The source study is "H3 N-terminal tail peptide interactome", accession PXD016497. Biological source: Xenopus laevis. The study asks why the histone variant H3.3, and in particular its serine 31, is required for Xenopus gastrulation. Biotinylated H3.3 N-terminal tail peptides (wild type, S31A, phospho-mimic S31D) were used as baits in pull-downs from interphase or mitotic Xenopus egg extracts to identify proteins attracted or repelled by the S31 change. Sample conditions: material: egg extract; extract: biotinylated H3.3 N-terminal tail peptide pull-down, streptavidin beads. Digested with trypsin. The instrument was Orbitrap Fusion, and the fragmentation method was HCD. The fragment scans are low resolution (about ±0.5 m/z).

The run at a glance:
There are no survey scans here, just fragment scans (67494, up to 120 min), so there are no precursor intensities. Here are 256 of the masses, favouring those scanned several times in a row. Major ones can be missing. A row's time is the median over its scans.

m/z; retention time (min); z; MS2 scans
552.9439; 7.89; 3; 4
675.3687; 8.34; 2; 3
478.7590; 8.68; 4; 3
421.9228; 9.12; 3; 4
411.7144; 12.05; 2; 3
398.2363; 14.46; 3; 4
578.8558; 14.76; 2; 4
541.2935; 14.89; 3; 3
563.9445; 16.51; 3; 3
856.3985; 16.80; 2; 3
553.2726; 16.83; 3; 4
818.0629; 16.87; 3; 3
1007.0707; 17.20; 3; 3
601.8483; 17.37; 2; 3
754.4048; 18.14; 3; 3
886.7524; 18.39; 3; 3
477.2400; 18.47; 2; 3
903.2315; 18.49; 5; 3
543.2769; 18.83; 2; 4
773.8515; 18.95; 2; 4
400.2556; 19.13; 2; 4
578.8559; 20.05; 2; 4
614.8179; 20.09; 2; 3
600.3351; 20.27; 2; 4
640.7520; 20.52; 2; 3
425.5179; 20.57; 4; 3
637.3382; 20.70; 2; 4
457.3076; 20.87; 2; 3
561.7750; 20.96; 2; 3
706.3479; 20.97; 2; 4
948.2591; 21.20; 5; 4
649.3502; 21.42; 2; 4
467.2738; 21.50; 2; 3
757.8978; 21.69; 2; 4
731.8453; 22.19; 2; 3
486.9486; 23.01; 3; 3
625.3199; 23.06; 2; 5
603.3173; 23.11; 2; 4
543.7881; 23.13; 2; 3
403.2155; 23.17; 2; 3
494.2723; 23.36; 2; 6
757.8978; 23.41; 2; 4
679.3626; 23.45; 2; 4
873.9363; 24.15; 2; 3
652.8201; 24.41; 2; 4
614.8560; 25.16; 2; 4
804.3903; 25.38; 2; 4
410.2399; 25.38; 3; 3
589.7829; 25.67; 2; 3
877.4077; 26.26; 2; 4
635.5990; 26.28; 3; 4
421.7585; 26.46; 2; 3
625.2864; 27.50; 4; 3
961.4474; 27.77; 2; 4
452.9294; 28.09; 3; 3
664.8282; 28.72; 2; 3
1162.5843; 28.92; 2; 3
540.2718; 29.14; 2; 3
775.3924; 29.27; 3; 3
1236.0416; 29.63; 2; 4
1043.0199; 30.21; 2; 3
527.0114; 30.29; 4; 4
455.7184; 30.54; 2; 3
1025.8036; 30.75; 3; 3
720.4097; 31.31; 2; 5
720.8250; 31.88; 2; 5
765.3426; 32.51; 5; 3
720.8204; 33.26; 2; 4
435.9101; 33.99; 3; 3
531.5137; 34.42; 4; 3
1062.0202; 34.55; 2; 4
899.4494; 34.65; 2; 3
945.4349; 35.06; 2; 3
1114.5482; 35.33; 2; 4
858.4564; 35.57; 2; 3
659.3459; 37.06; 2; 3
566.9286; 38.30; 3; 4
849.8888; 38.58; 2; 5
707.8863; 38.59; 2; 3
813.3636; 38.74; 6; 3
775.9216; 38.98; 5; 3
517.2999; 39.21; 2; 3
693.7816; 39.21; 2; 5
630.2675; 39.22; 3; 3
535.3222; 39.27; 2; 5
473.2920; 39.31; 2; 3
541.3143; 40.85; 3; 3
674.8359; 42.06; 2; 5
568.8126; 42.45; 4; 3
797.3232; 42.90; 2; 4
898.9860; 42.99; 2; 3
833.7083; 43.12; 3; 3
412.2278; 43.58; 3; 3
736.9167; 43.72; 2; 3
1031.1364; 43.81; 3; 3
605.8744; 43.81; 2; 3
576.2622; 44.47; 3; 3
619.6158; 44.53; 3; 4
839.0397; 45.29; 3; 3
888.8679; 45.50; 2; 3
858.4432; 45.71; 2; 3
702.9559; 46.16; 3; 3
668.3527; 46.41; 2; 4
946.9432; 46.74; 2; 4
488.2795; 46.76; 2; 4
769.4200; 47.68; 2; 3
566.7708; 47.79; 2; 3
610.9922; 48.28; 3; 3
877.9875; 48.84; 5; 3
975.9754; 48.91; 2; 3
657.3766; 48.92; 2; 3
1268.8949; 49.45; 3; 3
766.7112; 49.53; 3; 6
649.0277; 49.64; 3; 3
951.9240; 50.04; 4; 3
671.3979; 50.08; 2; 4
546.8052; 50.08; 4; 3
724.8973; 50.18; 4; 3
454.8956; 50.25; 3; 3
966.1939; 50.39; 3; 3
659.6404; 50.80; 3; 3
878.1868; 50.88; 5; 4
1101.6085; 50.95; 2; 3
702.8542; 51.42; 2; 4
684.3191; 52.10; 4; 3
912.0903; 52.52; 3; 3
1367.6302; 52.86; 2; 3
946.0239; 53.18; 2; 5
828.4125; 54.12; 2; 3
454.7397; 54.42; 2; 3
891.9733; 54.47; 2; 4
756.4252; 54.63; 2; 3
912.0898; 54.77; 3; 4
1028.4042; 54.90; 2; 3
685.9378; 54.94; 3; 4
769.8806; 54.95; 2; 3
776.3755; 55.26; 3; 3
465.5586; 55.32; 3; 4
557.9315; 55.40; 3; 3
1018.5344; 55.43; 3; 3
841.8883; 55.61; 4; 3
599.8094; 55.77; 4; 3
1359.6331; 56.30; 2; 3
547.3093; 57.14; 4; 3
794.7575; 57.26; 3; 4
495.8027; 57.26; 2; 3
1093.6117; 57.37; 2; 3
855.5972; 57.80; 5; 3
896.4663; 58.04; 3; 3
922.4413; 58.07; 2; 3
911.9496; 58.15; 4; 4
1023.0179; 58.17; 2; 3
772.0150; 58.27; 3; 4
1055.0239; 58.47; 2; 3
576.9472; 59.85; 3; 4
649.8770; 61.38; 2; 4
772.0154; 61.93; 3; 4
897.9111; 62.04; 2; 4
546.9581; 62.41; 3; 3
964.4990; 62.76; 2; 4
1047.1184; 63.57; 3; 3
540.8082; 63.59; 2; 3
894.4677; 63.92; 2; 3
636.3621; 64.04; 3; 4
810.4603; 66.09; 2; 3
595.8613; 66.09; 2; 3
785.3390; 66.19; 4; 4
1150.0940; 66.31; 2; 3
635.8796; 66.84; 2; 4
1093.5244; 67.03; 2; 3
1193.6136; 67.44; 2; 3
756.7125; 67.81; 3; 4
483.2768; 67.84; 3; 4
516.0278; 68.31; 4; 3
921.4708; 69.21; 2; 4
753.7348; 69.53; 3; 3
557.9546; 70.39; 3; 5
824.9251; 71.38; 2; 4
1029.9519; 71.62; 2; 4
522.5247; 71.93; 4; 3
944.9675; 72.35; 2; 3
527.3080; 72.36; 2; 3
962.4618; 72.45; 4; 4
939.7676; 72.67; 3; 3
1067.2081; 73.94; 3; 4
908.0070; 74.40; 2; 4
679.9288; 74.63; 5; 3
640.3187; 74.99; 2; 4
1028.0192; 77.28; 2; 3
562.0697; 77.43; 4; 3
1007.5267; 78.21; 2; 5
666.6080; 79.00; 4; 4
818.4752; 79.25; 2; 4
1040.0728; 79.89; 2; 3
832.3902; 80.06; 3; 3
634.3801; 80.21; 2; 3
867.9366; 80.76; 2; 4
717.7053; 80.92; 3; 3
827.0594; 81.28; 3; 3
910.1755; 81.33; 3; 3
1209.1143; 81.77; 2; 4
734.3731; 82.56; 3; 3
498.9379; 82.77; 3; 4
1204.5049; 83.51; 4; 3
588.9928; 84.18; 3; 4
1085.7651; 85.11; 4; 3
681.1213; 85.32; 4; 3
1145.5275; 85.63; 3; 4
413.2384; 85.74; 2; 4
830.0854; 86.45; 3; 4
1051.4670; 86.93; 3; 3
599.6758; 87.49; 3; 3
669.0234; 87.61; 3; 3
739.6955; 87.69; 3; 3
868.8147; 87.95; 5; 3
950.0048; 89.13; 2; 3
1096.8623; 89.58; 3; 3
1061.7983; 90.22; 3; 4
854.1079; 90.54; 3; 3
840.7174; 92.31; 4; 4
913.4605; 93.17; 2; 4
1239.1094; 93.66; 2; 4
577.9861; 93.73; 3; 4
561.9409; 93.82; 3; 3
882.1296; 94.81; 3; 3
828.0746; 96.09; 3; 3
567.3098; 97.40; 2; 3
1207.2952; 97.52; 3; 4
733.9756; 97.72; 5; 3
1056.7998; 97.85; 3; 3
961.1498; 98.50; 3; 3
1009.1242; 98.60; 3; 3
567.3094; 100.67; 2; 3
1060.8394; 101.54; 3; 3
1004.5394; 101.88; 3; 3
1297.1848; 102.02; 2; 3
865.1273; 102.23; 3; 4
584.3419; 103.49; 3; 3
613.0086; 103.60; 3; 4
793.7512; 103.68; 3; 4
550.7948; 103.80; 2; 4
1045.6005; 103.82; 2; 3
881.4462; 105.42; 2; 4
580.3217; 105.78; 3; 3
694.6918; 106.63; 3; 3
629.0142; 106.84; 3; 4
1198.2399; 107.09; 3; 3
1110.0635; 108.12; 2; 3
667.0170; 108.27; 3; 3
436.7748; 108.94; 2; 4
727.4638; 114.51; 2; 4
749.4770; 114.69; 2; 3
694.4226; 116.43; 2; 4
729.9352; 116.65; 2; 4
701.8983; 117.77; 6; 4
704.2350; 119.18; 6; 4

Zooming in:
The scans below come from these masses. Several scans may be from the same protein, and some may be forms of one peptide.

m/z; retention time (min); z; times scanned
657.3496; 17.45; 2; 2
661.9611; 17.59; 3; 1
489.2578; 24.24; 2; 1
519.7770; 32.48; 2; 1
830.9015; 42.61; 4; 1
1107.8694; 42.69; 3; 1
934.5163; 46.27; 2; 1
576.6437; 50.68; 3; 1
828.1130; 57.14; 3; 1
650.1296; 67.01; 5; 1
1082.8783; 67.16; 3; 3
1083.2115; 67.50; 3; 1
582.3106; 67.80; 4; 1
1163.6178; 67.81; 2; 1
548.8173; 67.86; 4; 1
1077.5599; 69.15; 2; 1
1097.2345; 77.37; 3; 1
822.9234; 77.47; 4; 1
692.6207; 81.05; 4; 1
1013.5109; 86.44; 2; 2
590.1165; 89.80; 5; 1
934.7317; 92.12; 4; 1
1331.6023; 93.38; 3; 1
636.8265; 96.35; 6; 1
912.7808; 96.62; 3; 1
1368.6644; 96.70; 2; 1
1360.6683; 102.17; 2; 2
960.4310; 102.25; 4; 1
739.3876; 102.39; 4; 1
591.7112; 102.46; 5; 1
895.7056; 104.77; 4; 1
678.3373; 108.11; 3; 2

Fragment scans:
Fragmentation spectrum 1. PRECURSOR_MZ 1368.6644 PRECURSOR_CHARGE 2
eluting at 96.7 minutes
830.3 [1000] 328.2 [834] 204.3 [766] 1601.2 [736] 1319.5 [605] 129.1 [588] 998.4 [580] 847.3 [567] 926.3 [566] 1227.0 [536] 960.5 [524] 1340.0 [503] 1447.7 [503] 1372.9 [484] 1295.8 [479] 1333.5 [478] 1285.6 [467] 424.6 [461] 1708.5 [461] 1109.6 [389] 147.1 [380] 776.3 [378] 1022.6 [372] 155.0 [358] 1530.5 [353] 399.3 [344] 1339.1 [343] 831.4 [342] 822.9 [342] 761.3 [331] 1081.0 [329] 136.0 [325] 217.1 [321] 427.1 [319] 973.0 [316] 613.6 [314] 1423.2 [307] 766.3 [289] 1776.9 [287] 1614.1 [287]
Matched peaks: 147.1: y1+, 830.3: y6+, 1319.5: y11+, 1447.7: y12+, 1776.9: y15+, 1333.5: y22++, 328.2: b3+, 427.1: b4+, 776.3: b6+, 847.3: b7+, 960.5: b8+, 129.1: y1-H2O+, 136.0: Y immonium, 831.4: y6+ M+1
First choice: AQQVWYAIIESQTETGTPYM(ox)LYK
Chance of being right: 0.99
Source protein: Ribonucleoside-diphosphate reductase (rrm1.S, A0A8J1MGU0)

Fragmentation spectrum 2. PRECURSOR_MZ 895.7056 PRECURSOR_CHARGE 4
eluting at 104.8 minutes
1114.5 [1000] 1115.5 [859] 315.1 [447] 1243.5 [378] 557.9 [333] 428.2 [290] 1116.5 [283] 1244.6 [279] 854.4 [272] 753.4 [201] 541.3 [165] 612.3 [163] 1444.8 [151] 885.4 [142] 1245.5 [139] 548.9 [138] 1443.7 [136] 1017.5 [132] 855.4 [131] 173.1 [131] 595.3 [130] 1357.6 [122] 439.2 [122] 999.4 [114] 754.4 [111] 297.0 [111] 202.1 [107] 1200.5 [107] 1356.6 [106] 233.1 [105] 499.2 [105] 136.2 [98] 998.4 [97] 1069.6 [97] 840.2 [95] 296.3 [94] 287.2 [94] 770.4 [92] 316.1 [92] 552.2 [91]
Matched peaks: 439.2: y3+, 552.2: y4+, 753.4: y6+, 854.4: y7+, 1017.5: y8+, 1114.5: y9+, 557.9: y9++, 1243.5: y10+, 1356.6: y11+, 1443.7: y12+, 202.1: b2+, 315.1: b3+, 428.2: b4+, 541.3: b5+, 612.3: b6+, 999.4: y8-H2O+, 297.0: b3-H2O+, 595.3: b6-NH3+, 287.2: a3+, 136.2: Y immonium, 754.4: y6+ M+1, 855.4: y7+ M+1, 1115.5: y9+ M+1, 1244.6: y10+ M+1, 1444.8: y12+ M+1
First choice: NSLLLAPMPTASTAQILGNNESIEPYTSNIYTR
Chance of being right: 0.90
Source protein: Ribonucleoside-diphosphate reductase (rrm1.S, A0A8J1MGU0)

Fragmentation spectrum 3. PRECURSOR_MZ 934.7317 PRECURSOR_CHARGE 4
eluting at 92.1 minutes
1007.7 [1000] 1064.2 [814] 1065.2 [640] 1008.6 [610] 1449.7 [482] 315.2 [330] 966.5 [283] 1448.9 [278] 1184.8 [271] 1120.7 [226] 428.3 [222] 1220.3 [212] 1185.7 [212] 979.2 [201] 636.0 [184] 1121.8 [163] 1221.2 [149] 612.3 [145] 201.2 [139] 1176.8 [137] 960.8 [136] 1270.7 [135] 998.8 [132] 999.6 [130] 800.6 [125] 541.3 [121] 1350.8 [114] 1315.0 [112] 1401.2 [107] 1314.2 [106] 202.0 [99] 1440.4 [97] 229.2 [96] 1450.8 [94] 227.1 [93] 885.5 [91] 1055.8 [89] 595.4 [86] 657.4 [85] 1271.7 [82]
Compared with scan 2, this peptide measures about 156.10 Da heavier. The peaks in common include that scan's b3+, b4+, b5+ and b6+. Moved by the same mass, divided by the ion's charge: that scan's y3+ to 595.4 (y4+ here), y9++ to 636.0 (y10++ here).
Matched peaks: 595.4: y4+, 636.0: y10++, 800.6: y13++, 979.2: y16++, 1007.7: y17++, 1064.2: y18++, 1120.7: y19++, 1184.8: y20++, 1220.3: y21++, 1314.2: y23++, 966.5: y26+++, 315.2: b3+, 428.3: b4+, 541.3: b5+, 612.3: b6+, 1350.8: b14-H2O+, 1270.7: y10+ or y22++, 1448.9: y26++ or b28-H2O++
First choice: NSLLLAPMPTASTAQILGNNESIEPYTSNIYTRR
Chance of being right: 0.90
Source protein: Ribonucleoside-diphosphate reductase (rrm1.S, A0A8J1MGU0)

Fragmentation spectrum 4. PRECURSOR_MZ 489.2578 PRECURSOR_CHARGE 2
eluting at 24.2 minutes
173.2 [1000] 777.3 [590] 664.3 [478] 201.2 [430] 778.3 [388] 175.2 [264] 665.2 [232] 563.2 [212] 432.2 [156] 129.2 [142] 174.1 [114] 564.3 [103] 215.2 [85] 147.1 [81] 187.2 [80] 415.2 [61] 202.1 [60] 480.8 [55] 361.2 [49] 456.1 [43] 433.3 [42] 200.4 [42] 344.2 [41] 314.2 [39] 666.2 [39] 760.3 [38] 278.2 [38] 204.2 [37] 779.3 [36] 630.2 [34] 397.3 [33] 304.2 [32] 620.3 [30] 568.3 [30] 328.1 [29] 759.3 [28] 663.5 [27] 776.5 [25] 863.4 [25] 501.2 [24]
Matched peaks: 175.2: y1+, 361.2: y3+, 432.2: y4+, 563.2: y5+, 664.3: y6+, 777.3: y7+, 201.2: b2+, 314.2: b3+, 415.2: b4+, 344.2: y3-NH3+, 759.3: y7-H2O+, 760.3: y7-NH3+, 397.3: b4-H2O+, 173.2: a2+, 433.3: y4+ M+1, 564.3: y5+ M+1, 665.2: y6+ M+1
First choice: TVITMAADR
Chance of being right: 0.99
Source protein: Ribonucleoside-diphosphate reductase (rrm1.S, A0A8J1MGU0)

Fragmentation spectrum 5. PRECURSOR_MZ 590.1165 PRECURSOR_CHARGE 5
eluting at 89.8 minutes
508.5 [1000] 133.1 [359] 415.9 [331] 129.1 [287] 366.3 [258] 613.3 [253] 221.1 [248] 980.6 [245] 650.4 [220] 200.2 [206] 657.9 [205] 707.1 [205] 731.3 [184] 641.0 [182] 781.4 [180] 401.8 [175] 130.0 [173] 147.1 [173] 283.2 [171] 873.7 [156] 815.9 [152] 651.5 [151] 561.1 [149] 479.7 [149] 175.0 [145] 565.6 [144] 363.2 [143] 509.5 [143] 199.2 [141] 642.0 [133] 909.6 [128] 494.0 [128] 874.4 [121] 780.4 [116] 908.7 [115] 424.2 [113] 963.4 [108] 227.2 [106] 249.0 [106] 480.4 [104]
Matched peaks: 147.1: y1+, 650.4: y10++, 707.1: y11++, 780.4: y12++, 815.9: y13++, 873.7: y14++, 561.1: b5+, 731.3: b7+, 366.3: b7++, 415.9: b8++, 479.7: b9++, 508.5: b10++, 657.9: b13++, 129.1: y1-H2O+, 363.2: y3+ or a3+
First choice: HRPIGIGVQGLADAFILMRYPFESEK as its M+2 isotope
Chance of being right: 0.99
Source protein: Ribonucleoside-diphosphate reductase (rrm1.S, A0A8J1MGU0)

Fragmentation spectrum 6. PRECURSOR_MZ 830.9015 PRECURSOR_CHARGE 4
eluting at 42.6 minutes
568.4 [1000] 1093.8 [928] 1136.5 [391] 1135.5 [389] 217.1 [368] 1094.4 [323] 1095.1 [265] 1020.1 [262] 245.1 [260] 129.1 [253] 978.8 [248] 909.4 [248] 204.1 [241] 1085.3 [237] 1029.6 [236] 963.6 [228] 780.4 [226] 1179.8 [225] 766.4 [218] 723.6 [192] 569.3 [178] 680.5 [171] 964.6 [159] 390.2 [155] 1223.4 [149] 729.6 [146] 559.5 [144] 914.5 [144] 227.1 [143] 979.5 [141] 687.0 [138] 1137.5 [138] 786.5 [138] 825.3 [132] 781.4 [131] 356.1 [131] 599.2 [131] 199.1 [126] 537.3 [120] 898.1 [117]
Matched peaks: 204.1: y2+, 390.2: y4+, 537.3: y5+, 780.4: y7+, 909.4: y8+, 1135.5: y10+, 568.4: y10++, 1179.8: y21++, 245.1: b2+, 599.2: b5+, 963.6: b8+, 978.8: b17++, 1093.8: b19++, 729.6: b19+++, 129.1: y1-H2O+, 227.1: b2-H2O+, 1020.1: b18-H2O++, 217.1: a2+, 781.4: y7+ M+1, 964.6: b8+ M+1
First choice: MLLQIHQVPAEHRESGETEPEEDQFSVGK
Chance of being right: 0.90
Source protein: RISC-loading complex subunit tarbp2 (tarbp2, Q6GPZ1)

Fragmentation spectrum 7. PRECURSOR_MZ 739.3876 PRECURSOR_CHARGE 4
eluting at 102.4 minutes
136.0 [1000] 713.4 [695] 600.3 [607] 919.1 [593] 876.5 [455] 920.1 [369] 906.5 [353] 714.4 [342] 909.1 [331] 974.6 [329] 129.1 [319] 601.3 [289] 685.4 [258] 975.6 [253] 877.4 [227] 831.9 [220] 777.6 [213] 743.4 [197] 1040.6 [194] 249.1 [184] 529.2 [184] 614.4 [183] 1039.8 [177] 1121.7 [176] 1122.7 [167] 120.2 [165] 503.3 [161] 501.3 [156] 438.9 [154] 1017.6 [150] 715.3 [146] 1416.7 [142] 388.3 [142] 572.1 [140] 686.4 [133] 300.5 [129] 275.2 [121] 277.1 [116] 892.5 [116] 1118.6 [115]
Matched peaks: 275.2: y2+, 388.3: y3+, 503.3: y4+, 892.5: y7+, 1416.7: y11+, 777.6: y12++, 919.1: y14++, 1121.7: y17++, 529.2: b5+, 600.3: b6+, 713.4: b7+, 876.5: b8+, 438.9: b8++, 1118.6: b10+, 909.1: b15++, 974.6: y15-H2O++, 501.3: a5+, 685.4: a7+, 129.1: a1+ or y1-H2O+, 120.2: F immonium, 136.0: Y immonium, 601.3: b6+ M+1, 714.4: b7+ M+1, 877.4: b8+ M+1
First choice: RPGAFAIYLEPWHYDVFEFLDLKK
Chance of being right: 0.99
Source protein: Ribonucleoside-diphosphate reductase (rrm1.S, A0A8J1MGU0)

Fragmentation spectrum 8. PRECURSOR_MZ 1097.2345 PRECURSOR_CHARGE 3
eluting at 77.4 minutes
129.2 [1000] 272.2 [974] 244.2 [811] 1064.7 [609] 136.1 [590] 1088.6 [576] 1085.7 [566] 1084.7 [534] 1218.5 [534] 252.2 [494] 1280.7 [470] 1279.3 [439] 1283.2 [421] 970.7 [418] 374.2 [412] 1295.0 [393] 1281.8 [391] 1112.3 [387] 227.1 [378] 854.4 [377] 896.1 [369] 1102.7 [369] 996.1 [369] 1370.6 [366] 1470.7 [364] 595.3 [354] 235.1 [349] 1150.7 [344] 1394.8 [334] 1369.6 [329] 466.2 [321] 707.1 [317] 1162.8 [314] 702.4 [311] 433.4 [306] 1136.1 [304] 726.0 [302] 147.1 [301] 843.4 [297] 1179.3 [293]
Matched peaks: 147.1: y1+, 374.2: y3+, 843.4: y7+, 1084.7: y10+, 1280.7: y12+, 1394.8: y13+, 1064.7: y20++, 1218.5: y23++, 252.2: b2+, 466.2: b4+, 595.3: b5+, 854.4: b7+, 129.2: y1-H2O+, 1281.8: y12+ M+1
First choice: NHTIEMKPPLSAQQSECNPVGALQELVVQK as its M+1 isotope
Chance of being right: 0.90
Source protein: RISC-loading complex subunit tarbp2 (tarbp2, Q6GPZ1)

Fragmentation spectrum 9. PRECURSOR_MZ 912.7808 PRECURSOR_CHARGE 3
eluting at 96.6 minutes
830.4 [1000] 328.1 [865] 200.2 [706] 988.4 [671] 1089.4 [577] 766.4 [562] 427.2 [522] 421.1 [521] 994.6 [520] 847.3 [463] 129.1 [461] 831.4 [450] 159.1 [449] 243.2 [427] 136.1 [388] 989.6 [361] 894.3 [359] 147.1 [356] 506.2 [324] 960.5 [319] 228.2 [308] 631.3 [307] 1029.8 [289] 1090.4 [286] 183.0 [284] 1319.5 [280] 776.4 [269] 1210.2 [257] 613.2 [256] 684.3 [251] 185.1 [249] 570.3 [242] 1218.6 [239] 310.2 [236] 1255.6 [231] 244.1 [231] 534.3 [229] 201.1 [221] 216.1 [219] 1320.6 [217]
Same neutral mass as scan 1, at another charge and at about the same time. Shared peaks include scan 1's b3+, b4+, b6+, b7+, b8+, y1+, y6+ and y11+.
Matched peaks: 147.1: y1+, 310.2: y2+, 570.3: y4+, 830.4: y6+, 988.4: y8+, 1089.4: y9+, 1218.6: y10+, 1319.5: y11+, 200.2: b2+, 328.1: b3+, 427.2: b4+, 613.2: b5+, 776.4: b6+, 847.3: b7+, 960.5: b8+, 129.1: y1-H2O+, 183.0: b2-NH3+, 894.3: b16-H2O++, 136.1: Y immonium, 159.1: W immonium, 831.4: y6+ M+1, 1090.4: y9+ M+1, 1320.6: y11+ M+1
First choice: AQQVWYAIIESQTETGTPYM(ox)LYK
Chance of being right: 0.99
Source protein: Ribonucleoside-diphosphate reductase (rrm1.S, A0A8J1MGU0)

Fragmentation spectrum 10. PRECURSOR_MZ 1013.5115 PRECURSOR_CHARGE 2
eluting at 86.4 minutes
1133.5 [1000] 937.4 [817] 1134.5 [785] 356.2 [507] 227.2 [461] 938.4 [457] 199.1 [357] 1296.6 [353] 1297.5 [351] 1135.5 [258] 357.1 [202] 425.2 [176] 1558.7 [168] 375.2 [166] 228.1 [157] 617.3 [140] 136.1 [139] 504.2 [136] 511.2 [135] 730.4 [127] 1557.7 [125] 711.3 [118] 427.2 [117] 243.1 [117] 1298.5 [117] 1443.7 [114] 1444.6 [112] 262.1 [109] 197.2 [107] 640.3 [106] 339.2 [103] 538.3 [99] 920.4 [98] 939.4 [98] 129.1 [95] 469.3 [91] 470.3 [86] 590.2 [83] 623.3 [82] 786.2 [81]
Matched peaks: 511.2: y4+, 640.3: y5+, 711.3: y6+, 937.4: y8+, 1133.5: y10+, 1296.6: y11+, 1443.7: y12+, 1557.7: y13+, 227.2: b2+, 356.2: b3+, 469.3: b4+, 730.4: b6+, 129.1: y1-H2O+, 243.1: y2-H2O+, 623.3: y5-NH3+, 920.4: y8-NH3+, 339.2: b3-NH3+, 199.1: a2+, 136.1: Y immonium, 938.4: y8+ M+1, 1134.5: y10+ M+1, 1297.5: y11+ M+1, 1444.6: y12+ M+1
First choice: IIEINFYPVPEAEYSNK
Chance of being right: 0.99
Source protein: Ribonucleoside-diphosphate reductase (rrm1.S, A0A8J1MGU0)

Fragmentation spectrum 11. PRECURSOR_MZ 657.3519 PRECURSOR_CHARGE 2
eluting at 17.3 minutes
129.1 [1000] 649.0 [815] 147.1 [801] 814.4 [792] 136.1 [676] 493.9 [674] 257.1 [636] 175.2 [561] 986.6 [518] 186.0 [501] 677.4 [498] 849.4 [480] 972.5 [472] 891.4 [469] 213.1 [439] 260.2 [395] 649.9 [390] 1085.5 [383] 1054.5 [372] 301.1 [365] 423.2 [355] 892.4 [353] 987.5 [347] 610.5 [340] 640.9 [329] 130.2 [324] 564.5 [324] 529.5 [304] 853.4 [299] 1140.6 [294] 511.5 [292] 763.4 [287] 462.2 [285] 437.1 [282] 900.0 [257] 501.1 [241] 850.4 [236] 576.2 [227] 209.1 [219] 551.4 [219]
Matched peaks: 147.1: y1+, 260.2: y2+, 423.2: y3+, 551.4: y4+, 849.4: y7+, 986.6: y8+, 493.9: y8++, 529.5: y9++, 186.0: b2+, 257.1: b3+, 763.4: b8+, 891.4: b9+, 1054.5: b10+, 129.1: y1-H2O+, 437.1: a5+, 136.1: Y immonium, 850.4: y7+ M+1, 987.5: y8+ M+1
First choice: ANAAHNALQYLK
Chance of being right: 0.99
Source protein: RISC-loading complex subunit tarbp2 (tarbp2, Q6GPZ1)

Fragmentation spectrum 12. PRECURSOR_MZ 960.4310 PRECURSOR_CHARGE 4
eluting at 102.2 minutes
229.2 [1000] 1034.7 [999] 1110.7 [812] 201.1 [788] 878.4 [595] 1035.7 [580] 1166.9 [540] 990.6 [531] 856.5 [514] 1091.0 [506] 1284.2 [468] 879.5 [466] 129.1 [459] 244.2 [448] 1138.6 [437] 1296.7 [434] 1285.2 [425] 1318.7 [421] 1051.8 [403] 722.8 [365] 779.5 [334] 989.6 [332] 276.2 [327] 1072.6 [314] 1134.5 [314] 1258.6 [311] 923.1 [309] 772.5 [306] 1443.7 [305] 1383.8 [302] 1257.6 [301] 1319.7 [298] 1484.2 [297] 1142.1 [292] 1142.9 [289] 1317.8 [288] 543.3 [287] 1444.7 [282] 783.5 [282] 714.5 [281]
Matched peaks: 276.2: y2+, 543.3: y8++, 1257.6: y10+, 1443.7: y11+, 1034.7: y17++, 229.2: b2+, 1134.5: b29+++, 129.1: y1-H2O+, 201.1: a2+, 1444.7: y11+ M+1
First choice: VENNLDWSLMCPHECPGLEEVWGDKFEELYEK
Chance of being right: 0.90
Source protein: Ribonucleoside-diphosphate reductase (rrm1.S, A0A8J1MGU0)

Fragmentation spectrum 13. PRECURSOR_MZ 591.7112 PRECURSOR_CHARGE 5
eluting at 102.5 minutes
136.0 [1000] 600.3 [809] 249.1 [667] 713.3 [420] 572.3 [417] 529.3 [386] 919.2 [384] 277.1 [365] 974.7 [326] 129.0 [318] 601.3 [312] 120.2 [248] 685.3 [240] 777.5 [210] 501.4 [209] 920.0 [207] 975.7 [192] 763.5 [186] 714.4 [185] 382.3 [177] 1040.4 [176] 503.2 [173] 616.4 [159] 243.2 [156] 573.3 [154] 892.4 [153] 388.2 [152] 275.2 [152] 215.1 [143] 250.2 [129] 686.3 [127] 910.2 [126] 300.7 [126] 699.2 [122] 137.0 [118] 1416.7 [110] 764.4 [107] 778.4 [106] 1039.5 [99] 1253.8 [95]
Same neutral mass as scan 7, at another charge and at about the same time. Recurring here: scan 7's b7+, y2+, y3+, y4+, y7+, y11+, y12++ and y14++.
Matched peaks: 275.2: y2+, 388.2: y3+, 503.2: y4+, 616.4: y5+, 763.5: y6+, 892.4: y7+, 1039.5: y8+, 1253.8: y10+, 1416.7: y11+, 777.5: y12++, 919.2: y14++, 1040.4: y16++, 529.3: b5+, 600.3: b6+, 300.7: b6++, 713.3: b7+, 910.2: y14-H2O++, 974.7: y15-H2O++, 572.3: a6+, 685.3: a7+, 129.0: a1+ or y1-H2O+, 382.3: b4+ or y6++, 120.2: F immonium, 136.0: Y immonium, 601.3: b6+ M+1, 714.4: b7+ M+1, 764.4: y6+ M+1
First choice: RPGAFAIYLEPWHYDVFEFLDLKK
Chance of being right: 0.99
Source protein: Ribonucleoside-diphosphate reductase (rrm1.S, A0A8J1MGU0)

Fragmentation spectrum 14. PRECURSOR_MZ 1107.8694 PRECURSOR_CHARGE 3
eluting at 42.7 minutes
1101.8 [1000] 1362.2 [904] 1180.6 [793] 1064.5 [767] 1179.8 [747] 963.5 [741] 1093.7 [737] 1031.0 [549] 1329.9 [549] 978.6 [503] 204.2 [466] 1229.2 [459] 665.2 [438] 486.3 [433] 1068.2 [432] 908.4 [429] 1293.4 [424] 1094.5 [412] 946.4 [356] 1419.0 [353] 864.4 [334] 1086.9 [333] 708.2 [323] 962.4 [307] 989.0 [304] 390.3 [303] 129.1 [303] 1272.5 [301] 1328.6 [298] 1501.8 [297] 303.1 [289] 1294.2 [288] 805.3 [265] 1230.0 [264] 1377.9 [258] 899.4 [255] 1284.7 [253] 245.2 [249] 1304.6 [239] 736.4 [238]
Matched peaks: 204.2: y2+, 303.1: y3+, 390.3: y4+, 665.2: y6+, 962.4: y17++, 1031.0: y18++, 1179.8: y21++, 1229.2: y22++, 1293.4: y23++, 908.4: y24+++, 245.2: b2+, 486.3: b4+, 736.4: b6+, 864.4: b7+, 963.5: b8+, 978.6: b17++, 1093.7: b19++, 1328.6: b23++, 129.1: y1-H2O+, 1101.8: precursor-H2O+++
First choice: MLLQIHQVPAEHRESGETEPEEDQFSVGK as its M+1 isotope
Chance of being right: 0.90
Source protein: RISC-loading complex subunit tarbp2 (tarbp2, Q6GPZ1)

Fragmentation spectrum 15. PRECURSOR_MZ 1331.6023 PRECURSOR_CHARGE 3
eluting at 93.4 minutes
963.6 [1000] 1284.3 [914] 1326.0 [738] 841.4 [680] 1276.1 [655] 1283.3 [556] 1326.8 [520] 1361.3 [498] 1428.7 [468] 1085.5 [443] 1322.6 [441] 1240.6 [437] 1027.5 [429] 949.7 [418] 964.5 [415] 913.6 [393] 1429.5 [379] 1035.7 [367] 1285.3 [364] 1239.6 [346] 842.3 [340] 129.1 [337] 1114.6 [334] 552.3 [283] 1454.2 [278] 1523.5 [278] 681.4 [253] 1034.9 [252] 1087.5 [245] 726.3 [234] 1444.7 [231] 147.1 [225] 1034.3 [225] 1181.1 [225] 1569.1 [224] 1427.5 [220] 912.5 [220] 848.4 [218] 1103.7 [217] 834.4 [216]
Matched peaks: 147.1: y1+, 552.3: y4+, 681.4: y5+, 1085.5: y8+, 1034.9: y17++, 726.3: b6+, 841.4: b7+, 1027.5: b8+, 1114.6: b9+, 963.6: b16++, 129.1: a1+ or y1-H2O+, 842.3: b7+ M+1
First choice: RVENNLDWSLM(ox)CPHE(-h2o)CPGLEEVWGDKFEELYEK
Chance of being right: 0.20
Next best: RVENNLDWSLM(ox)CPHECPGLEEVWGD(-h2o)KFEELYEK, probability 0.05; something else, probability 0.75
Source protein: Ribonucleoside-diphosphate reductase (rrm1.S, A0A8J1MGU0), if the peptide is right

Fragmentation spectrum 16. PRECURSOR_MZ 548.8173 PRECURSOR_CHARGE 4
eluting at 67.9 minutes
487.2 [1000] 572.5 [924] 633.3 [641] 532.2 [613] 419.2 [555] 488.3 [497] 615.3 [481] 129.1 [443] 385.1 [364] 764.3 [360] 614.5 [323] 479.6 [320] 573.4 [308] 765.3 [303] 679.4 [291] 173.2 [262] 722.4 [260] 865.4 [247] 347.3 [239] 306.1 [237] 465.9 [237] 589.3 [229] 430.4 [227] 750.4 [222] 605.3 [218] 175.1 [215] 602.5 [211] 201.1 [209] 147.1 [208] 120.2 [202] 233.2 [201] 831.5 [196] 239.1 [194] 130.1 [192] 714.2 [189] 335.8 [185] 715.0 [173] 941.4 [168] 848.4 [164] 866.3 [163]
Matched peaks: 175.1: y1+, 306.1: y2+, 419.2: y3+, 532.2: y4+, 679.4: y5+, 750.4: y6+, 865.4: y7+, 430.4: b8++, 572.5: b11++, 722.4: b14++, 848.4: y7-NH3+, 120.2: F immonium, 866.3: y7+ M+1
First choice: KHRPIGIGVQGLADAFILMR
Chance of being right: 0.99
Source protein: Ribonucleoside-diphosphate reductase (rrm1.S, A0A8J1MGU0)

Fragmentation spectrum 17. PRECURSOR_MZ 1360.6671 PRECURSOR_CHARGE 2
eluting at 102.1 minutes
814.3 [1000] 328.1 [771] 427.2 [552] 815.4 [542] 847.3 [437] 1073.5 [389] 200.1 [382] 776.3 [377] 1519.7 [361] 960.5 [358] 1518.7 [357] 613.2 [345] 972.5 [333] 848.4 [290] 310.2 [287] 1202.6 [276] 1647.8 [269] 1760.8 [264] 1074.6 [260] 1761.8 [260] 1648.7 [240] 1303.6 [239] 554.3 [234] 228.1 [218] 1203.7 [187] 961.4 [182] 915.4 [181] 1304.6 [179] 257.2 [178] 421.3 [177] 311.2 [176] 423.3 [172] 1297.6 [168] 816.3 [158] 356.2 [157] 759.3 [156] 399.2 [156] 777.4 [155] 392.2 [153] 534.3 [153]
Relative to scan 1, the neutral mass is about 15.99 Da lighter. Recurring here: that scan's b3+, b4+, b6+, b7+ and b8+. Moved by the same mass: that scan's y6+ to 814.3, y11+ to 1303.6, y15+ to 1760.8.
Matched peaks: 423.3: y3+, 554.3: y4+, 814.3: y6+, 915.4: y7+, 972.5: y8+, 1303.6: y11+, 1518.7: y13+, 1760.8: y15+, 200.1: b2+, 328.1: b3+, 427.2: b4+, 613.2: b5+, 776.3: b6+, 847.3: b7+, 960.5: b8+, 759.3: b6-NH3+, 399.2: a4+, 310.2: y2+ or b3-H2O+, 1073.5: y9+ or b9+, 1202.6: y10+ or b10+, 1647.8: b14+ or y14+, 777.4: b6+ M+1, 815.4: y6+ M+1, 848.4: b7+ M+1, 961.4: b8+ M+1, 1304.6: y11+ M+1, 1519.7: y13+ M+1, 1761.8: y15+ M+1
First choice: AQQVWYAIIESQTETGTPYMLYK
Chance of being right: 0.99
Source protein: Ribonucleoside-diphosphate reductase (rrm1.S, A0A8J1MGU0)

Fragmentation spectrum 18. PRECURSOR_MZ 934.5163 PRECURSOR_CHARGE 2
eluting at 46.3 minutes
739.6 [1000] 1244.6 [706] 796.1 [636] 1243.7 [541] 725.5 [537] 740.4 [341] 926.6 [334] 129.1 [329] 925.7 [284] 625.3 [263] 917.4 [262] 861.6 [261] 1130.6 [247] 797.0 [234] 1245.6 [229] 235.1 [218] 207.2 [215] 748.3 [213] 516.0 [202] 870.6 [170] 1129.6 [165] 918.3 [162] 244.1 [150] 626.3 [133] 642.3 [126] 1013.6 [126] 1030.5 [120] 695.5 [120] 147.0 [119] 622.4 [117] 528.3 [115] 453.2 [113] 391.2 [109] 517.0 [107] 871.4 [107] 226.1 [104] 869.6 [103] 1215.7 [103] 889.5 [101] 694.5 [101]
Matched peaks: 147.0: y1+, 391.2: y3+, 528.3: y4+, 642.3: b6+, 917.4: b8+, 1030.5: b9+, 1129.6: b10+, 1243.7: b11+, 622.4: b11++, 796.1: b14++, 861.6: b15++, 1013.6: b9-NH3+, 129.1: a1+ or y1-H2O+, 625.3: y5+ or b6-NH3+, 739.6: b13++ or y6+, 925.7: precursor-H2O++, 918.3: b8+ M+1
First choice: RVLSGEFQIVNPHLMK
Chance of being right: 0.99
Source protein: Ribonucleoside-diphosphate reductase (rrm1.S, A0A8J1MGU0)

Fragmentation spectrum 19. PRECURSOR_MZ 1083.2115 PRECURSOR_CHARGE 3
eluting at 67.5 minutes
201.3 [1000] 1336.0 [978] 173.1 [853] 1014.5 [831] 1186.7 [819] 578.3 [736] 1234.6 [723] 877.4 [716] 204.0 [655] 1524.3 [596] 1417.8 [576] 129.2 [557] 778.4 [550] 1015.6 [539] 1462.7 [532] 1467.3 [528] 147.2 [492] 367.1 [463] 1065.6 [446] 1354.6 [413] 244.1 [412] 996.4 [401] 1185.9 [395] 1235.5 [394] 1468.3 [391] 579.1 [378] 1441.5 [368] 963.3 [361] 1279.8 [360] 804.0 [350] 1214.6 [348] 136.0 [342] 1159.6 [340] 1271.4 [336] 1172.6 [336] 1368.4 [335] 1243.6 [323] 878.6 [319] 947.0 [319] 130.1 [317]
Matched peaks: 147.2: y1+, 204.0: y2+, 367.1: y3+, 578.3: y5+, 778.4: y7+, 877.4: y8+, 1014.5: y9+, 1354.6: y12+, 1467.3: y27++, 201.3: b2+, 1234.6: b12+, 1462.7: b14+, 947.0: b18++, 1185.9: b22++, 173.1: a2+, 136.0: Y immonium, 878.6: y8+ M+1, 1015.6: y9+ M+1, 1235.5: b12+ M+1
First choice: TVITMAADRGAFIDQSQSLNIHVAEPNYGK as its M+1 isotope
Chance of being right: 0.80
Next best: something else, probability 0.20
Source protein: Ribonucleoside-diphosphate reductase (rrm1.S, A0A8J1MGU0), if the peptide is right

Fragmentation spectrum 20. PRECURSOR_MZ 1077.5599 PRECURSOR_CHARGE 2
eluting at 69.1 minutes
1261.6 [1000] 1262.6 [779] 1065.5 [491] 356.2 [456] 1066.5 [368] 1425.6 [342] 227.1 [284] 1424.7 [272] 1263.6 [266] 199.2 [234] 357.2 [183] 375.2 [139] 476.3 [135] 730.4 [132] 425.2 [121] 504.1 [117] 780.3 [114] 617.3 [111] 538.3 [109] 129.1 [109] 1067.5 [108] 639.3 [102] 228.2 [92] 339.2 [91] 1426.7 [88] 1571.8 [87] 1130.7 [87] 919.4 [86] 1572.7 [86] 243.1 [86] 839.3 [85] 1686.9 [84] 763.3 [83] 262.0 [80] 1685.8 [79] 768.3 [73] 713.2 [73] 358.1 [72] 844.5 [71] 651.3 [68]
Relative to scan 10, this peptide measures about 128.10 Da heavier. Recurring here: scan 10's b2+, b3+ and b6+. Shifted by that mass: that scan's y4+ to 639.3 (y5+ here), y5+ to 768.3 (y6+ here), y6+ to 839.3 (y7+ here), y8+ to 1065.5 (y9+ here), y10+ to 1261.6 (y11+ here).
Matched peaks: 476.3: y4+, 639.3: y5+, 768.3: y6+, 839.3: y7+, 1065.5: y9+, 1261.6: y11+, 1424.7: y12+, 1571.8: y13+, 1685.8: y14+, 227.1: b2+, 356.2: b3+, 730.4: b6+, 129.1: y1-H2O+, 199.2: a2+, 1066.5: y9+ M+1, 1262.6: y11+ M+1, 1572.7: y13+ M+1, 1686.9: y14+ M+1
First choice: IIEINFYPVPEAEYSNKK
Chance of being right: 0.99
Source protein: Ribonucleoside-diphosphate reductase (rrm1.S, A0A8J1MGU0)

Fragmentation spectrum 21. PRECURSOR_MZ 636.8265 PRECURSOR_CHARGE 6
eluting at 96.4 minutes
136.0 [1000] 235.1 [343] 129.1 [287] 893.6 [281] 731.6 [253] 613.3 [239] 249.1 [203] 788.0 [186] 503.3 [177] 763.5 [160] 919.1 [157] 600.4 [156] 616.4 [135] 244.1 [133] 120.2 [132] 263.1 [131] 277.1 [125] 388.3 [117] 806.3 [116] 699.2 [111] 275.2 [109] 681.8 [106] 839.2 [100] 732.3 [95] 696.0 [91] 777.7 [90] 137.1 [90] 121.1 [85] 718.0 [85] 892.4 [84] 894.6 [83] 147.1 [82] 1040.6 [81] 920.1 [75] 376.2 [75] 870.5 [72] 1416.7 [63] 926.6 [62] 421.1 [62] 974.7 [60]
Relative to scan 7, the neutral mass is about 861.39 Da heavier. The peaks in common include scan 7's y2+, y3+, y4+, y7+, y11+, y12++ and y14++.
Matched peaks: 147.1: y1+, 275.2: y2+, 388.3: y3+, 503.3: y4+, 616.4: y5+, 763.5: y6+, 892.4: y7+, 1416.7: y11+, 777.7: y12++, 870.5: y13++, 919.1: y14++, 263.1: b2+, 696.0: b13++, 731.6: b14++, 788.0: b15++, 893.6: b23+++, 129.1: y1-H2O+, 235.1: a2+, 120.2: F immonium, 136.0: Y immonium
First choice: YVDQGGNKRPGAFAIYLEPWHYDVFEFLDLKK
Chance of being right: 0.99
Source protein: Ribonucleoside-diphosphate reductase (rrm1.S, A0A8J1MGU0)

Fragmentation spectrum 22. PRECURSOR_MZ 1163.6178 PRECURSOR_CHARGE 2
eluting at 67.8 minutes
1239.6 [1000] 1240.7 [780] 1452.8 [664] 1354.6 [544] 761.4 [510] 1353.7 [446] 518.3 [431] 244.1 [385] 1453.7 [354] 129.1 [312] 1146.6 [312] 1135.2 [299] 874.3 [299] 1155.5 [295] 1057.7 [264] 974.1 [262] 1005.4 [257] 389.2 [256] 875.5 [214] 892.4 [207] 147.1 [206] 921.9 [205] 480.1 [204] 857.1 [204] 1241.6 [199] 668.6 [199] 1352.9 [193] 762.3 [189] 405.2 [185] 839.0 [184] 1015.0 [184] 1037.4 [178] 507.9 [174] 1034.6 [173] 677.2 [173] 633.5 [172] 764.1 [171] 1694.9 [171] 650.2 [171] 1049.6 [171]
Matched peaks: 405.2: y3+, 518.3: y4+, 892.4: y7+, 1005.4: y8+, 1239.6: y10+, 1353.7: y11+, 677.2: y11++, 1452.8: y12+, 1057.7: y18++, 874.3: b8+, 668.6: y11-H2O++, 633.5: y5+ or b6+, 761.4: y6+ or b7+, 1155.5: precursor-NH3++, 875.5: b8+ M+1, 1240.7: y10+ M+1, 1453.7: y12+ M+1
First choice: VLSGEFQIVNPHLMKDLTER
Chance of being right: 0.99
Source protein: Ribonucleoside-diphosphate reductase (rrm1.S, A0A8J1MGU0)

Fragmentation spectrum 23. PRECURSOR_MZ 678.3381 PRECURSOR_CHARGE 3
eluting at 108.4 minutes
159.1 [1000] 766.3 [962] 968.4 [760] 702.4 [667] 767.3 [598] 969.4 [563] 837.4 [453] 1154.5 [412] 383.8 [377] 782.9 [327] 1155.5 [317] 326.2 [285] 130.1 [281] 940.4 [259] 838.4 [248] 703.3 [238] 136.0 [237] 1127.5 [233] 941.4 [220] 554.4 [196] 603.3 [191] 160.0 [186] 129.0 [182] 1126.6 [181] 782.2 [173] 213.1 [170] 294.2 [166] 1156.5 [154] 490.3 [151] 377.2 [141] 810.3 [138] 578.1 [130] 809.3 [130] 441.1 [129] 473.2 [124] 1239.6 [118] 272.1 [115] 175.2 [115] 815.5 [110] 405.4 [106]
Matched peaks: 294.2: y2+, 441.1: y3+, 554.4: y4+, 766.3: y6+, 603.3: b5+, 837.4: b7+, 968.4: b8+, 1154.5: b9+, 578.1: b9++, 129.0: y1-H2O+, 130.1: y1-NH3+, 383.8: b6++ or y6++, 136.0: Y immonium, 159.1: W immonium, 767.3: y6+ M+1, 838.4: b7+ M+1, 969.4: b8+ M+1, 1155.5: b9+ M+1
First choice: ARDLFYAMWIPDLFM(ox)K
Chance of being right: 0.99
Source protein: Ribonucleoside-diphosphate reductase (rrm1.S, A0A8J1MGU0)

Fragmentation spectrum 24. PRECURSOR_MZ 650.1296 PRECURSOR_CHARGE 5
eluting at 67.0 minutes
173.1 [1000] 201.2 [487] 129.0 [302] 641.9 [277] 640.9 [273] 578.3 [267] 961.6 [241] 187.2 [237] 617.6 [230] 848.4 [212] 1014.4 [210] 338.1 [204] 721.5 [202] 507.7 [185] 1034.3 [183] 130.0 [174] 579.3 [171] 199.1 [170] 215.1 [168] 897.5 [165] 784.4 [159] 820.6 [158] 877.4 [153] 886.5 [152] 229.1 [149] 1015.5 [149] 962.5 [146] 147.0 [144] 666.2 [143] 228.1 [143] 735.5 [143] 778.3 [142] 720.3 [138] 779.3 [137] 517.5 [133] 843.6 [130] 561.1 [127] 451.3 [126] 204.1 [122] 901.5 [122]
Matched peaks: 147.0: y1+, 204.1: y2+, 578.3: y5+, 778.3: y7+, 877.4: y8+, 1014.4: y9+, 721.5: y13++, 201.2: b2+, 129.0: y1-H2O+, 187.2: y2-NH3+, 173.1: a2+, 1015.5: y9+ M+1
First choice: TVITMAADRGAFIDQSQSLNIHVAEPNYGK
Chance of being right: 0.90
Source protein: Ribonucleoside-diphosphate reductase (rrm1.S, A0A8J1MGU0)

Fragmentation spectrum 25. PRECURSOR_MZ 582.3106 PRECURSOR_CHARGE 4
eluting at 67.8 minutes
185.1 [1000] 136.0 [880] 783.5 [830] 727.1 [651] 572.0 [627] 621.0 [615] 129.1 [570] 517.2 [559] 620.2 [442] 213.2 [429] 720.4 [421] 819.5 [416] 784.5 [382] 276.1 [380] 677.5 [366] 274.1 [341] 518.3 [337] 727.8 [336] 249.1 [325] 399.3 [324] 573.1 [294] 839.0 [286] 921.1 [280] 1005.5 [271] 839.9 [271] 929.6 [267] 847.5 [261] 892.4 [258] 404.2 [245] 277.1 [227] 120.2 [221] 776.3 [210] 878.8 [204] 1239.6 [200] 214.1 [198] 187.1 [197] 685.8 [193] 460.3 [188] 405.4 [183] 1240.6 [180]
The same neutral mass as scan 22, in a different charge state and at about the same time. Shared peaks include scan 22's y7+, y8+, y10+ and y11++.
Matched peaks: 892.4: y7+, 1005.5: y8+, 572.0: y9++, 1239.6: y10+, 620.2: y10++, 677.5: y11++, 727.1: y12++, 921.1: y15++, 213.2: b2+, 185.1: a2+, 783.5: y13++ or b14++, 847.5: y14++ or b15++, 120.2: F immonium, 1240.6: y10+ M+1
First choice: VLSGEFQIVNPHLMKDLTER
Chance of being right: 0.99
Source protein: Ribonucleoside-diphosphate reductase (rrm1.S, A0A8J1MGU0)

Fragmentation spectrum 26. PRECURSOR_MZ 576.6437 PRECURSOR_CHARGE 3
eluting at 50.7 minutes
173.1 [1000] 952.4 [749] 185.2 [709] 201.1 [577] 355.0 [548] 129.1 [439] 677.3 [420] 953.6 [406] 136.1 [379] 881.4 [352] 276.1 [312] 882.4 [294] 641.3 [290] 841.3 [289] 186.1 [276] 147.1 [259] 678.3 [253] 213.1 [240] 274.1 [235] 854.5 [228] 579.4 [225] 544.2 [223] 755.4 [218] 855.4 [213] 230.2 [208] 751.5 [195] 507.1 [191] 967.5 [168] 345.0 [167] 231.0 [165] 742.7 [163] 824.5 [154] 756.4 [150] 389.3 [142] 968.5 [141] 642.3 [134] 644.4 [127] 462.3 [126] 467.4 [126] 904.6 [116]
Against scan 22, this peptide measures about 598.31 Da lighter. Shifted by that mass: scan 22's y10+ to 641.3 (y5+ here), y11+ to 755.4 (y6+ here), y12+ to 854.5 (y7+ here).
Matched peaks: 147.1: y1+, 641.3: y5+, 755.4: y6+, 854.5: y7+, 967.5: y8+, 213.1: b2+, 129.1: y1-H2O+, 276.1: y2-H2O+, 389.3: y3-H2O+, 185.2: a2+, 544.2: y4+ or b10++, 642.3: y5+ M+1
First choice: VLSGEFQIVNPHLM(ox)K
Chance of being right: 0.99
Source protein: Ribonucleoside-diphosphate reductase (rrm1.S, A0A8J1MGU0)

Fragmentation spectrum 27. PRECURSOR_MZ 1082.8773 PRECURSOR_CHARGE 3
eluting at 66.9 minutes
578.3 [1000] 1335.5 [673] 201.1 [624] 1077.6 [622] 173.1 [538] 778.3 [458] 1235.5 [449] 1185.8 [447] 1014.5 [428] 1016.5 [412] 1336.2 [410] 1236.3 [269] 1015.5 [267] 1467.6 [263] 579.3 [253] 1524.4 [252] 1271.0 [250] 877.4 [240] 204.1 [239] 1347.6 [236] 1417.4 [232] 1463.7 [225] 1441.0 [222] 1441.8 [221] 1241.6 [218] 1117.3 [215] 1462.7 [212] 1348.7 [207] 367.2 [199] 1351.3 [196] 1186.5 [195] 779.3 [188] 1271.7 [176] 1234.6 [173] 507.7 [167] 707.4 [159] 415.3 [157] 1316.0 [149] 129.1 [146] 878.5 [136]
Same neutral mass as scan 24, at another charge and at about the same time. The peaks in common include scan 24's b2+, y2+, y5+, y7+, y8+ and y9+.
Matched peaks: 204.1: y2+, 367.2: y3+, 578.3: y5+, 707.4: y6+, 778.3: y7+, 877.4: y8+, 1014.5: y9+, 507.7: y9++, 1241.6: y11+, 1441.8: y13+, 1316.0: y24++, 1351.3: y25++, 1467.6: y27++, 201.1: b2+, 415.3: b4+, 1016.5: b10+, 1234.6: b12+, 1347.6: b13+, 1462.7: b14+, 1117.3: b21++, 1185.8: b22++, 1235.5: b23++, 1335.5: b25++, 1441.0: b27++, 129.1: y1-H2O+, 173.1: a2+, 1271.0: b24++ or y23-H2O++, 579.3: y5+ M+1, 779.3: y7+ M+1, 878.5: y8+ M+1, 1015.5: y9+ M+1, 1348.7: b13+ M+1, 1463.7: b14+ M+1
First choice: TVITMAADRGAFIDQSQSLNIHVAEPNYGK
Chance of being right: 0.99
Source protein: Ribonucleoside-diphosphate reductase (rrm1.S, A0A8J1MGU0)

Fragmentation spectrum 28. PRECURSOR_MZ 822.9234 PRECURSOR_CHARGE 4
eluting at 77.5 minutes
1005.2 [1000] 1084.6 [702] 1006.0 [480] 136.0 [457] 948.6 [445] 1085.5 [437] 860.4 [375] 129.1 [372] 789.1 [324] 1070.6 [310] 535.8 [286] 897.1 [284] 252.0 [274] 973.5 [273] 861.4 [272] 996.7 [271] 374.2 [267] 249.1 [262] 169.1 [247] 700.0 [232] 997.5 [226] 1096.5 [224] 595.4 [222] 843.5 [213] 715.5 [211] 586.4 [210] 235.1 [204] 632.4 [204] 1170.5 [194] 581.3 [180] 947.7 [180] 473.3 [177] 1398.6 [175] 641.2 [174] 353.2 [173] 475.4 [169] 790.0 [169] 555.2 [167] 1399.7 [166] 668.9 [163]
Matched peaks: 374.2: y3+, 473.3: y4+, 586.4: y5+, 715.5: y6+, 843.5: y7+, 1084.6: y10+, 641.2: y12++, 252.0: b2+, 353.2: b3+, 595.4: b5+, 581.3: b10++, 555.2: b15+++, 1005.2: b18++, 129.1: y1-H2O+, 235.1: b2-NH3+, 1085.5: y10+ M+1
First choice: NHTIEMKPPLSAQQSECNPVGALQELVVQK
Chance of being right: 0.90
Source protein: RISC-loading complex subunit tarbp2 (tarbp2, Q6GPZ1)

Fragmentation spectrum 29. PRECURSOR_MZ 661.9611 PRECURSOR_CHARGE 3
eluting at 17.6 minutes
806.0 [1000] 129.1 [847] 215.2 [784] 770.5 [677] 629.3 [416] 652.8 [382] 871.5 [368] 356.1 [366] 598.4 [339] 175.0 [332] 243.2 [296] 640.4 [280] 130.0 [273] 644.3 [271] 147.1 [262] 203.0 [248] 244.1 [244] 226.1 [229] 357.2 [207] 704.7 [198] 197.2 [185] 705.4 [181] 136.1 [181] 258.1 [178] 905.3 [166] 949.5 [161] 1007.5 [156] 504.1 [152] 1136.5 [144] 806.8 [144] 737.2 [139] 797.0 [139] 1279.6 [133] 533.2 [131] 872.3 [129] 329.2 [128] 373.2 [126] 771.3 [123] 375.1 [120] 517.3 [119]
Matched peaks: 147.1: y1+, 533.2: y4+, 905.3: y7+, 1279.6: y10+, 640.4: y10++, 704.7: y11++, 770.5: y12++, 806.0: y13++, 871.5: y14++, 243.2: b2+, 129.1: y1-H2O+, 258.1: y2-H2O+, 644.3: y5-H2O+, 797.0: y13-H2O++, 356.1: b3-H2O+, 652.8: b11-H2O++, 215.2: a2+
First choice: ELMAMENMEDKEEKEK
Chance of being right: 0.99
Source protein: Ribonucleoside-diphosphate reductase (rrm1.S, A0A8J1MGU0)

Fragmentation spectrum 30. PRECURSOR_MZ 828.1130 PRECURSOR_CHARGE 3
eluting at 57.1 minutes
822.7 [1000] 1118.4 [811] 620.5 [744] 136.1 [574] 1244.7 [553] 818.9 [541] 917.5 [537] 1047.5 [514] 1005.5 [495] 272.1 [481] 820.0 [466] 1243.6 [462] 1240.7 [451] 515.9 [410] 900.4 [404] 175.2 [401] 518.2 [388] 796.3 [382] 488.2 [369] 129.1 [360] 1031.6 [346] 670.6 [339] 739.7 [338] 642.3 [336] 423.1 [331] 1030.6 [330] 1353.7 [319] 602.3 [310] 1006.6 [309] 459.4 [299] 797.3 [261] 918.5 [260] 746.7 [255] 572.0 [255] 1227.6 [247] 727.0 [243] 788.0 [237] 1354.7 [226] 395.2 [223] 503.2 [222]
Compared with scan 22, the neutral mass is about 156.10 Da heavier. Recurring here: scan 22's y4+, y8+ and y11+. Shifted by that mass: scan 22's b8+ to 1030.6 (b9+ here).
Matched peaks: 175.2: y1+, 518.2: y4+, 1005.5: y8+, 503.2: y8++, 572.0: y9++, 620.5: y10++, 1353.7: y11+, 727.0: y12++, 642.3: b6+, 395.2: b7++, 917.5: b8+, 459.4: b8++, 1030.6: b9+, 515.9: b9++, 1243.6: b11+, 739.7: b13++, 796.3: b14++, 129.1: a1+, 918.5: b8+ M+1, 1006.6: y8+ M+1, 1354.7: y11+ M+1
First choice: RVLSGEFQIVNPHLMKDLTER
Chance of being right: 0.99
Source protein: Ribonucleoside-diphosphate reductase (rrm1.S, A0A8J1MGU0)

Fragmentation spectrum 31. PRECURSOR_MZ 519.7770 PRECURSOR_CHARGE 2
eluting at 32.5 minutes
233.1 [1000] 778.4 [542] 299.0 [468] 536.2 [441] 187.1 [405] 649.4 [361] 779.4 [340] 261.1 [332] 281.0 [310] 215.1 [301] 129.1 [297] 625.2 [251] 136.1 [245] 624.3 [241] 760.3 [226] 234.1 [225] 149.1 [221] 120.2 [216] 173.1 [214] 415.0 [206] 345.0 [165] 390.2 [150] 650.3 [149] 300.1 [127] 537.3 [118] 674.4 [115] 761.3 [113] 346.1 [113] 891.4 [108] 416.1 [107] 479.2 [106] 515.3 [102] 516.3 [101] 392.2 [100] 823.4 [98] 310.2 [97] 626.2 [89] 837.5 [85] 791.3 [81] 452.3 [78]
Matched peaks: 234.1: y2+, 392.2: y4+, 479.2: y5+, 536.2: y6+, 649.4: y7+, 778.4: y8+, 891.4: y9+, 261.1: b2+, 390.2: b3+, 129.1: y1-H2O+, 233.1: a2+, 537.3: y6+ M+1, 650.3: y7+ M+1, 779.4: y8+ M+1
First choice: FLEIGSGTSK
Chance of being right: 0.99
Source protein: RISC-loading complex subunit tarbp2 (tarbp2, Q6GPZ1)

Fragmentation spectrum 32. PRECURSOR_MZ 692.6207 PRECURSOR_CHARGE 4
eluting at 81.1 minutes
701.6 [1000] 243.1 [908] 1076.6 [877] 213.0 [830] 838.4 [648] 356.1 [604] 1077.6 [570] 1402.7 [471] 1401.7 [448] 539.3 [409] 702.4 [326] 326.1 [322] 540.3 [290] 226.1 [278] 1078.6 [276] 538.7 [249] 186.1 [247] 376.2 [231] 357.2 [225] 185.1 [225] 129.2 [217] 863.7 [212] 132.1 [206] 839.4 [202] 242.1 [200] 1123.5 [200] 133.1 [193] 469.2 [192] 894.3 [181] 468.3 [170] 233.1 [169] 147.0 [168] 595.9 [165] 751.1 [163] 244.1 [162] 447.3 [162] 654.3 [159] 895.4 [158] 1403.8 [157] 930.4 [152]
Matched peaks: 147.0: y1+, 1076.6: y9+, 1401.7: y12+, 701.6: y12++, 751.1: y13++, 243.1: b2+, 356.1: b3+, 469.2: b4+, 654.3: b6+, 930.4: b18++, 129.2: y1-H2O+, 539.3: y14+++ or y9++, 1077.6: y9+ M+1, 1402.7: y12+ M+1
First choice: NQIIANNGSIQNVPDIPADLKELYK
Chance of being right: 0.90
Source protein: Ribonucleoside-diphosphate reductase (rrm1.S, A0A8J1MGU0)

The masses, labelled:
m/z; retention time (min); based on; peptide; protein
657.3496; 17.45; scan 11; ANAAHNALQYLK; tarbp2
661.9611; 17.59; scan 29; ELMAMENMEDKEEKEK; rrm1.S
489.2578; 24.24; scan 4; TVITMAADR; rrm1.S
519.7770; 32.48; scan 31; FLEIGSGTSK; tarbp2
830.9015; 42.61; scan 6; MLLQIHQVPAEHRESGETEPEEDQFSVGK; tarbp2
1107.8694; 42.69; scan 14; MLLQIHQVPAEHRESGETEPEEDQFSVGK as its M+1 isotope; tarbp2
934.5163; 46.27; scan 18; RVLSGEFQIVNPHLMK; rrm1.S
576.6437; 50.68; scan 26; VLSGEFQIVNPHLM(ox)K; rrm1.S
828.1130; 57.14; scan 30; RVLSGEFQIVNPHLMKDLTER; rrm1.S
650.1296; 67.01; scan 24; TVITMAADRGAFIDQSQSLNIHVAEPNYGK; rrm1.S
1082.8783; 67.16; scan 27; TVITMAADRGAFIDQSQSLNIHVAEPNYGK; rrm1.S
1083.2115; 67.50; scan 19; TVITMAADRGAFIDQSQSLNIHVAEPNYGK as its M+1 isotope (uncertain); rrm1.S, if the peptide is right
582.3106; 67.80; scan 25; VLSGEFQIVNPHLMKDLTER; rrm1.S
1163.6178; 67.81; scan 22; VLSGEFQIVNPHLMKDLTER; rrm1.S
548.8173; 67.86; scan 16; KHRPIGIGVQGLADAFILMR; rrm1.S
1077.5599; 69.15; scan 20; IIEINFYPVPEAEYSNKK; rrm1.S
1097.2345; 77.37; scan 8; NHTIEMKPPLSAQQSECNPVGALQELVVQK as its M+1 isotope; tarbp2
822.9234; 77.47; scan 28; NHTIEMKPPLSAQQSECNPVGALQELVVQK; tarbp2
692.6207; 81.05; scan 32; NQIIANNGSIQNVPDIPADLKELYK; rrm1.S
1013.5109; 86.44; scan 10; IIEINFYPVPEAEYSNK; rrm1.S
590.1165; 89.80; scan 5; HRPIGIGVQGLADAFILMRYPFESEK as its M+2 isotope; rrm1.S
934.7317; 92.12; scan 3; NSLLLAPMPTASTAQILGNNESIEPYTSNIYTRR; rrm1.S
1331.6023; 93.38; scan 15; RVENNLDWSLM(ox)CPHE(-h2o)CPGLEEVWGDKFEELYEK (only a guess); rrm1.S, if the peptide is right
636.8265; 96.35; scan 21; YVDQGGNKRPGAFAIYLEPWHYDVFEFLDLKK; rrm1.S
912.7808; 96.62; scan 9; AQQVWYAIIESQTETGTPYM(ox)LYK; rrm1.S
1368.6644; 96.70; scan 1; AQQVWYAIIESQTETGTPYM(ox)LYK; rrm1.S
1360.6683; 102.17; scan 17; AQQVWYAIIESQTETGTPYMLYK; rrm1.S
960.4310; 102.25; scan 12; VENNLDWSLMCPHECPGLEEVWGDKFEELYEK; rrm1.S
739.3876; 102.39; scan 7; RPGAFAIYLEPWHYDVFEFLDLKK; rrm1.S
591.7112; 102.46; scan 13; RPGAFAIYLEPWHYDVFEFLDLKK; rrm1.S
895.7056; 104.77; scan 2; NSLLLAPMPTASTAQILGNNESIEPYTSNIYTR; rrm1.S
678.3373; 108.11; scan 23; ARDLFYAMWIPDLFM(ox)K; rrm1.S

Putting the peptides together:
- Scans 1, 2, 3, 4, 5, 7, 9, 10, 12, 13, 16, 17, 18, 20, 21, 22, 23, 24, 25, 26, 27, 29, 30 and 32: 19 peptides of Ribonucleoside-diphosphate reductase (rrm1.S, A0A8J1MGU0). These scans cover residues 285-316, 325-340, 342-373, 386-408, 480-523, 595-648, 657-681, 690-719 and 761-776 of its 796 residues. Scans 15 and 19 may belong here too.
- Scans 6, 8, 11, 14, 28 and 31: 4 peptides of RISC-loading complex subunit tarbp2 (tarbp2, Q6GPZ1). These scans cover residues 133-162, 192-201, 212-240 and 334-345 of its 351 residues.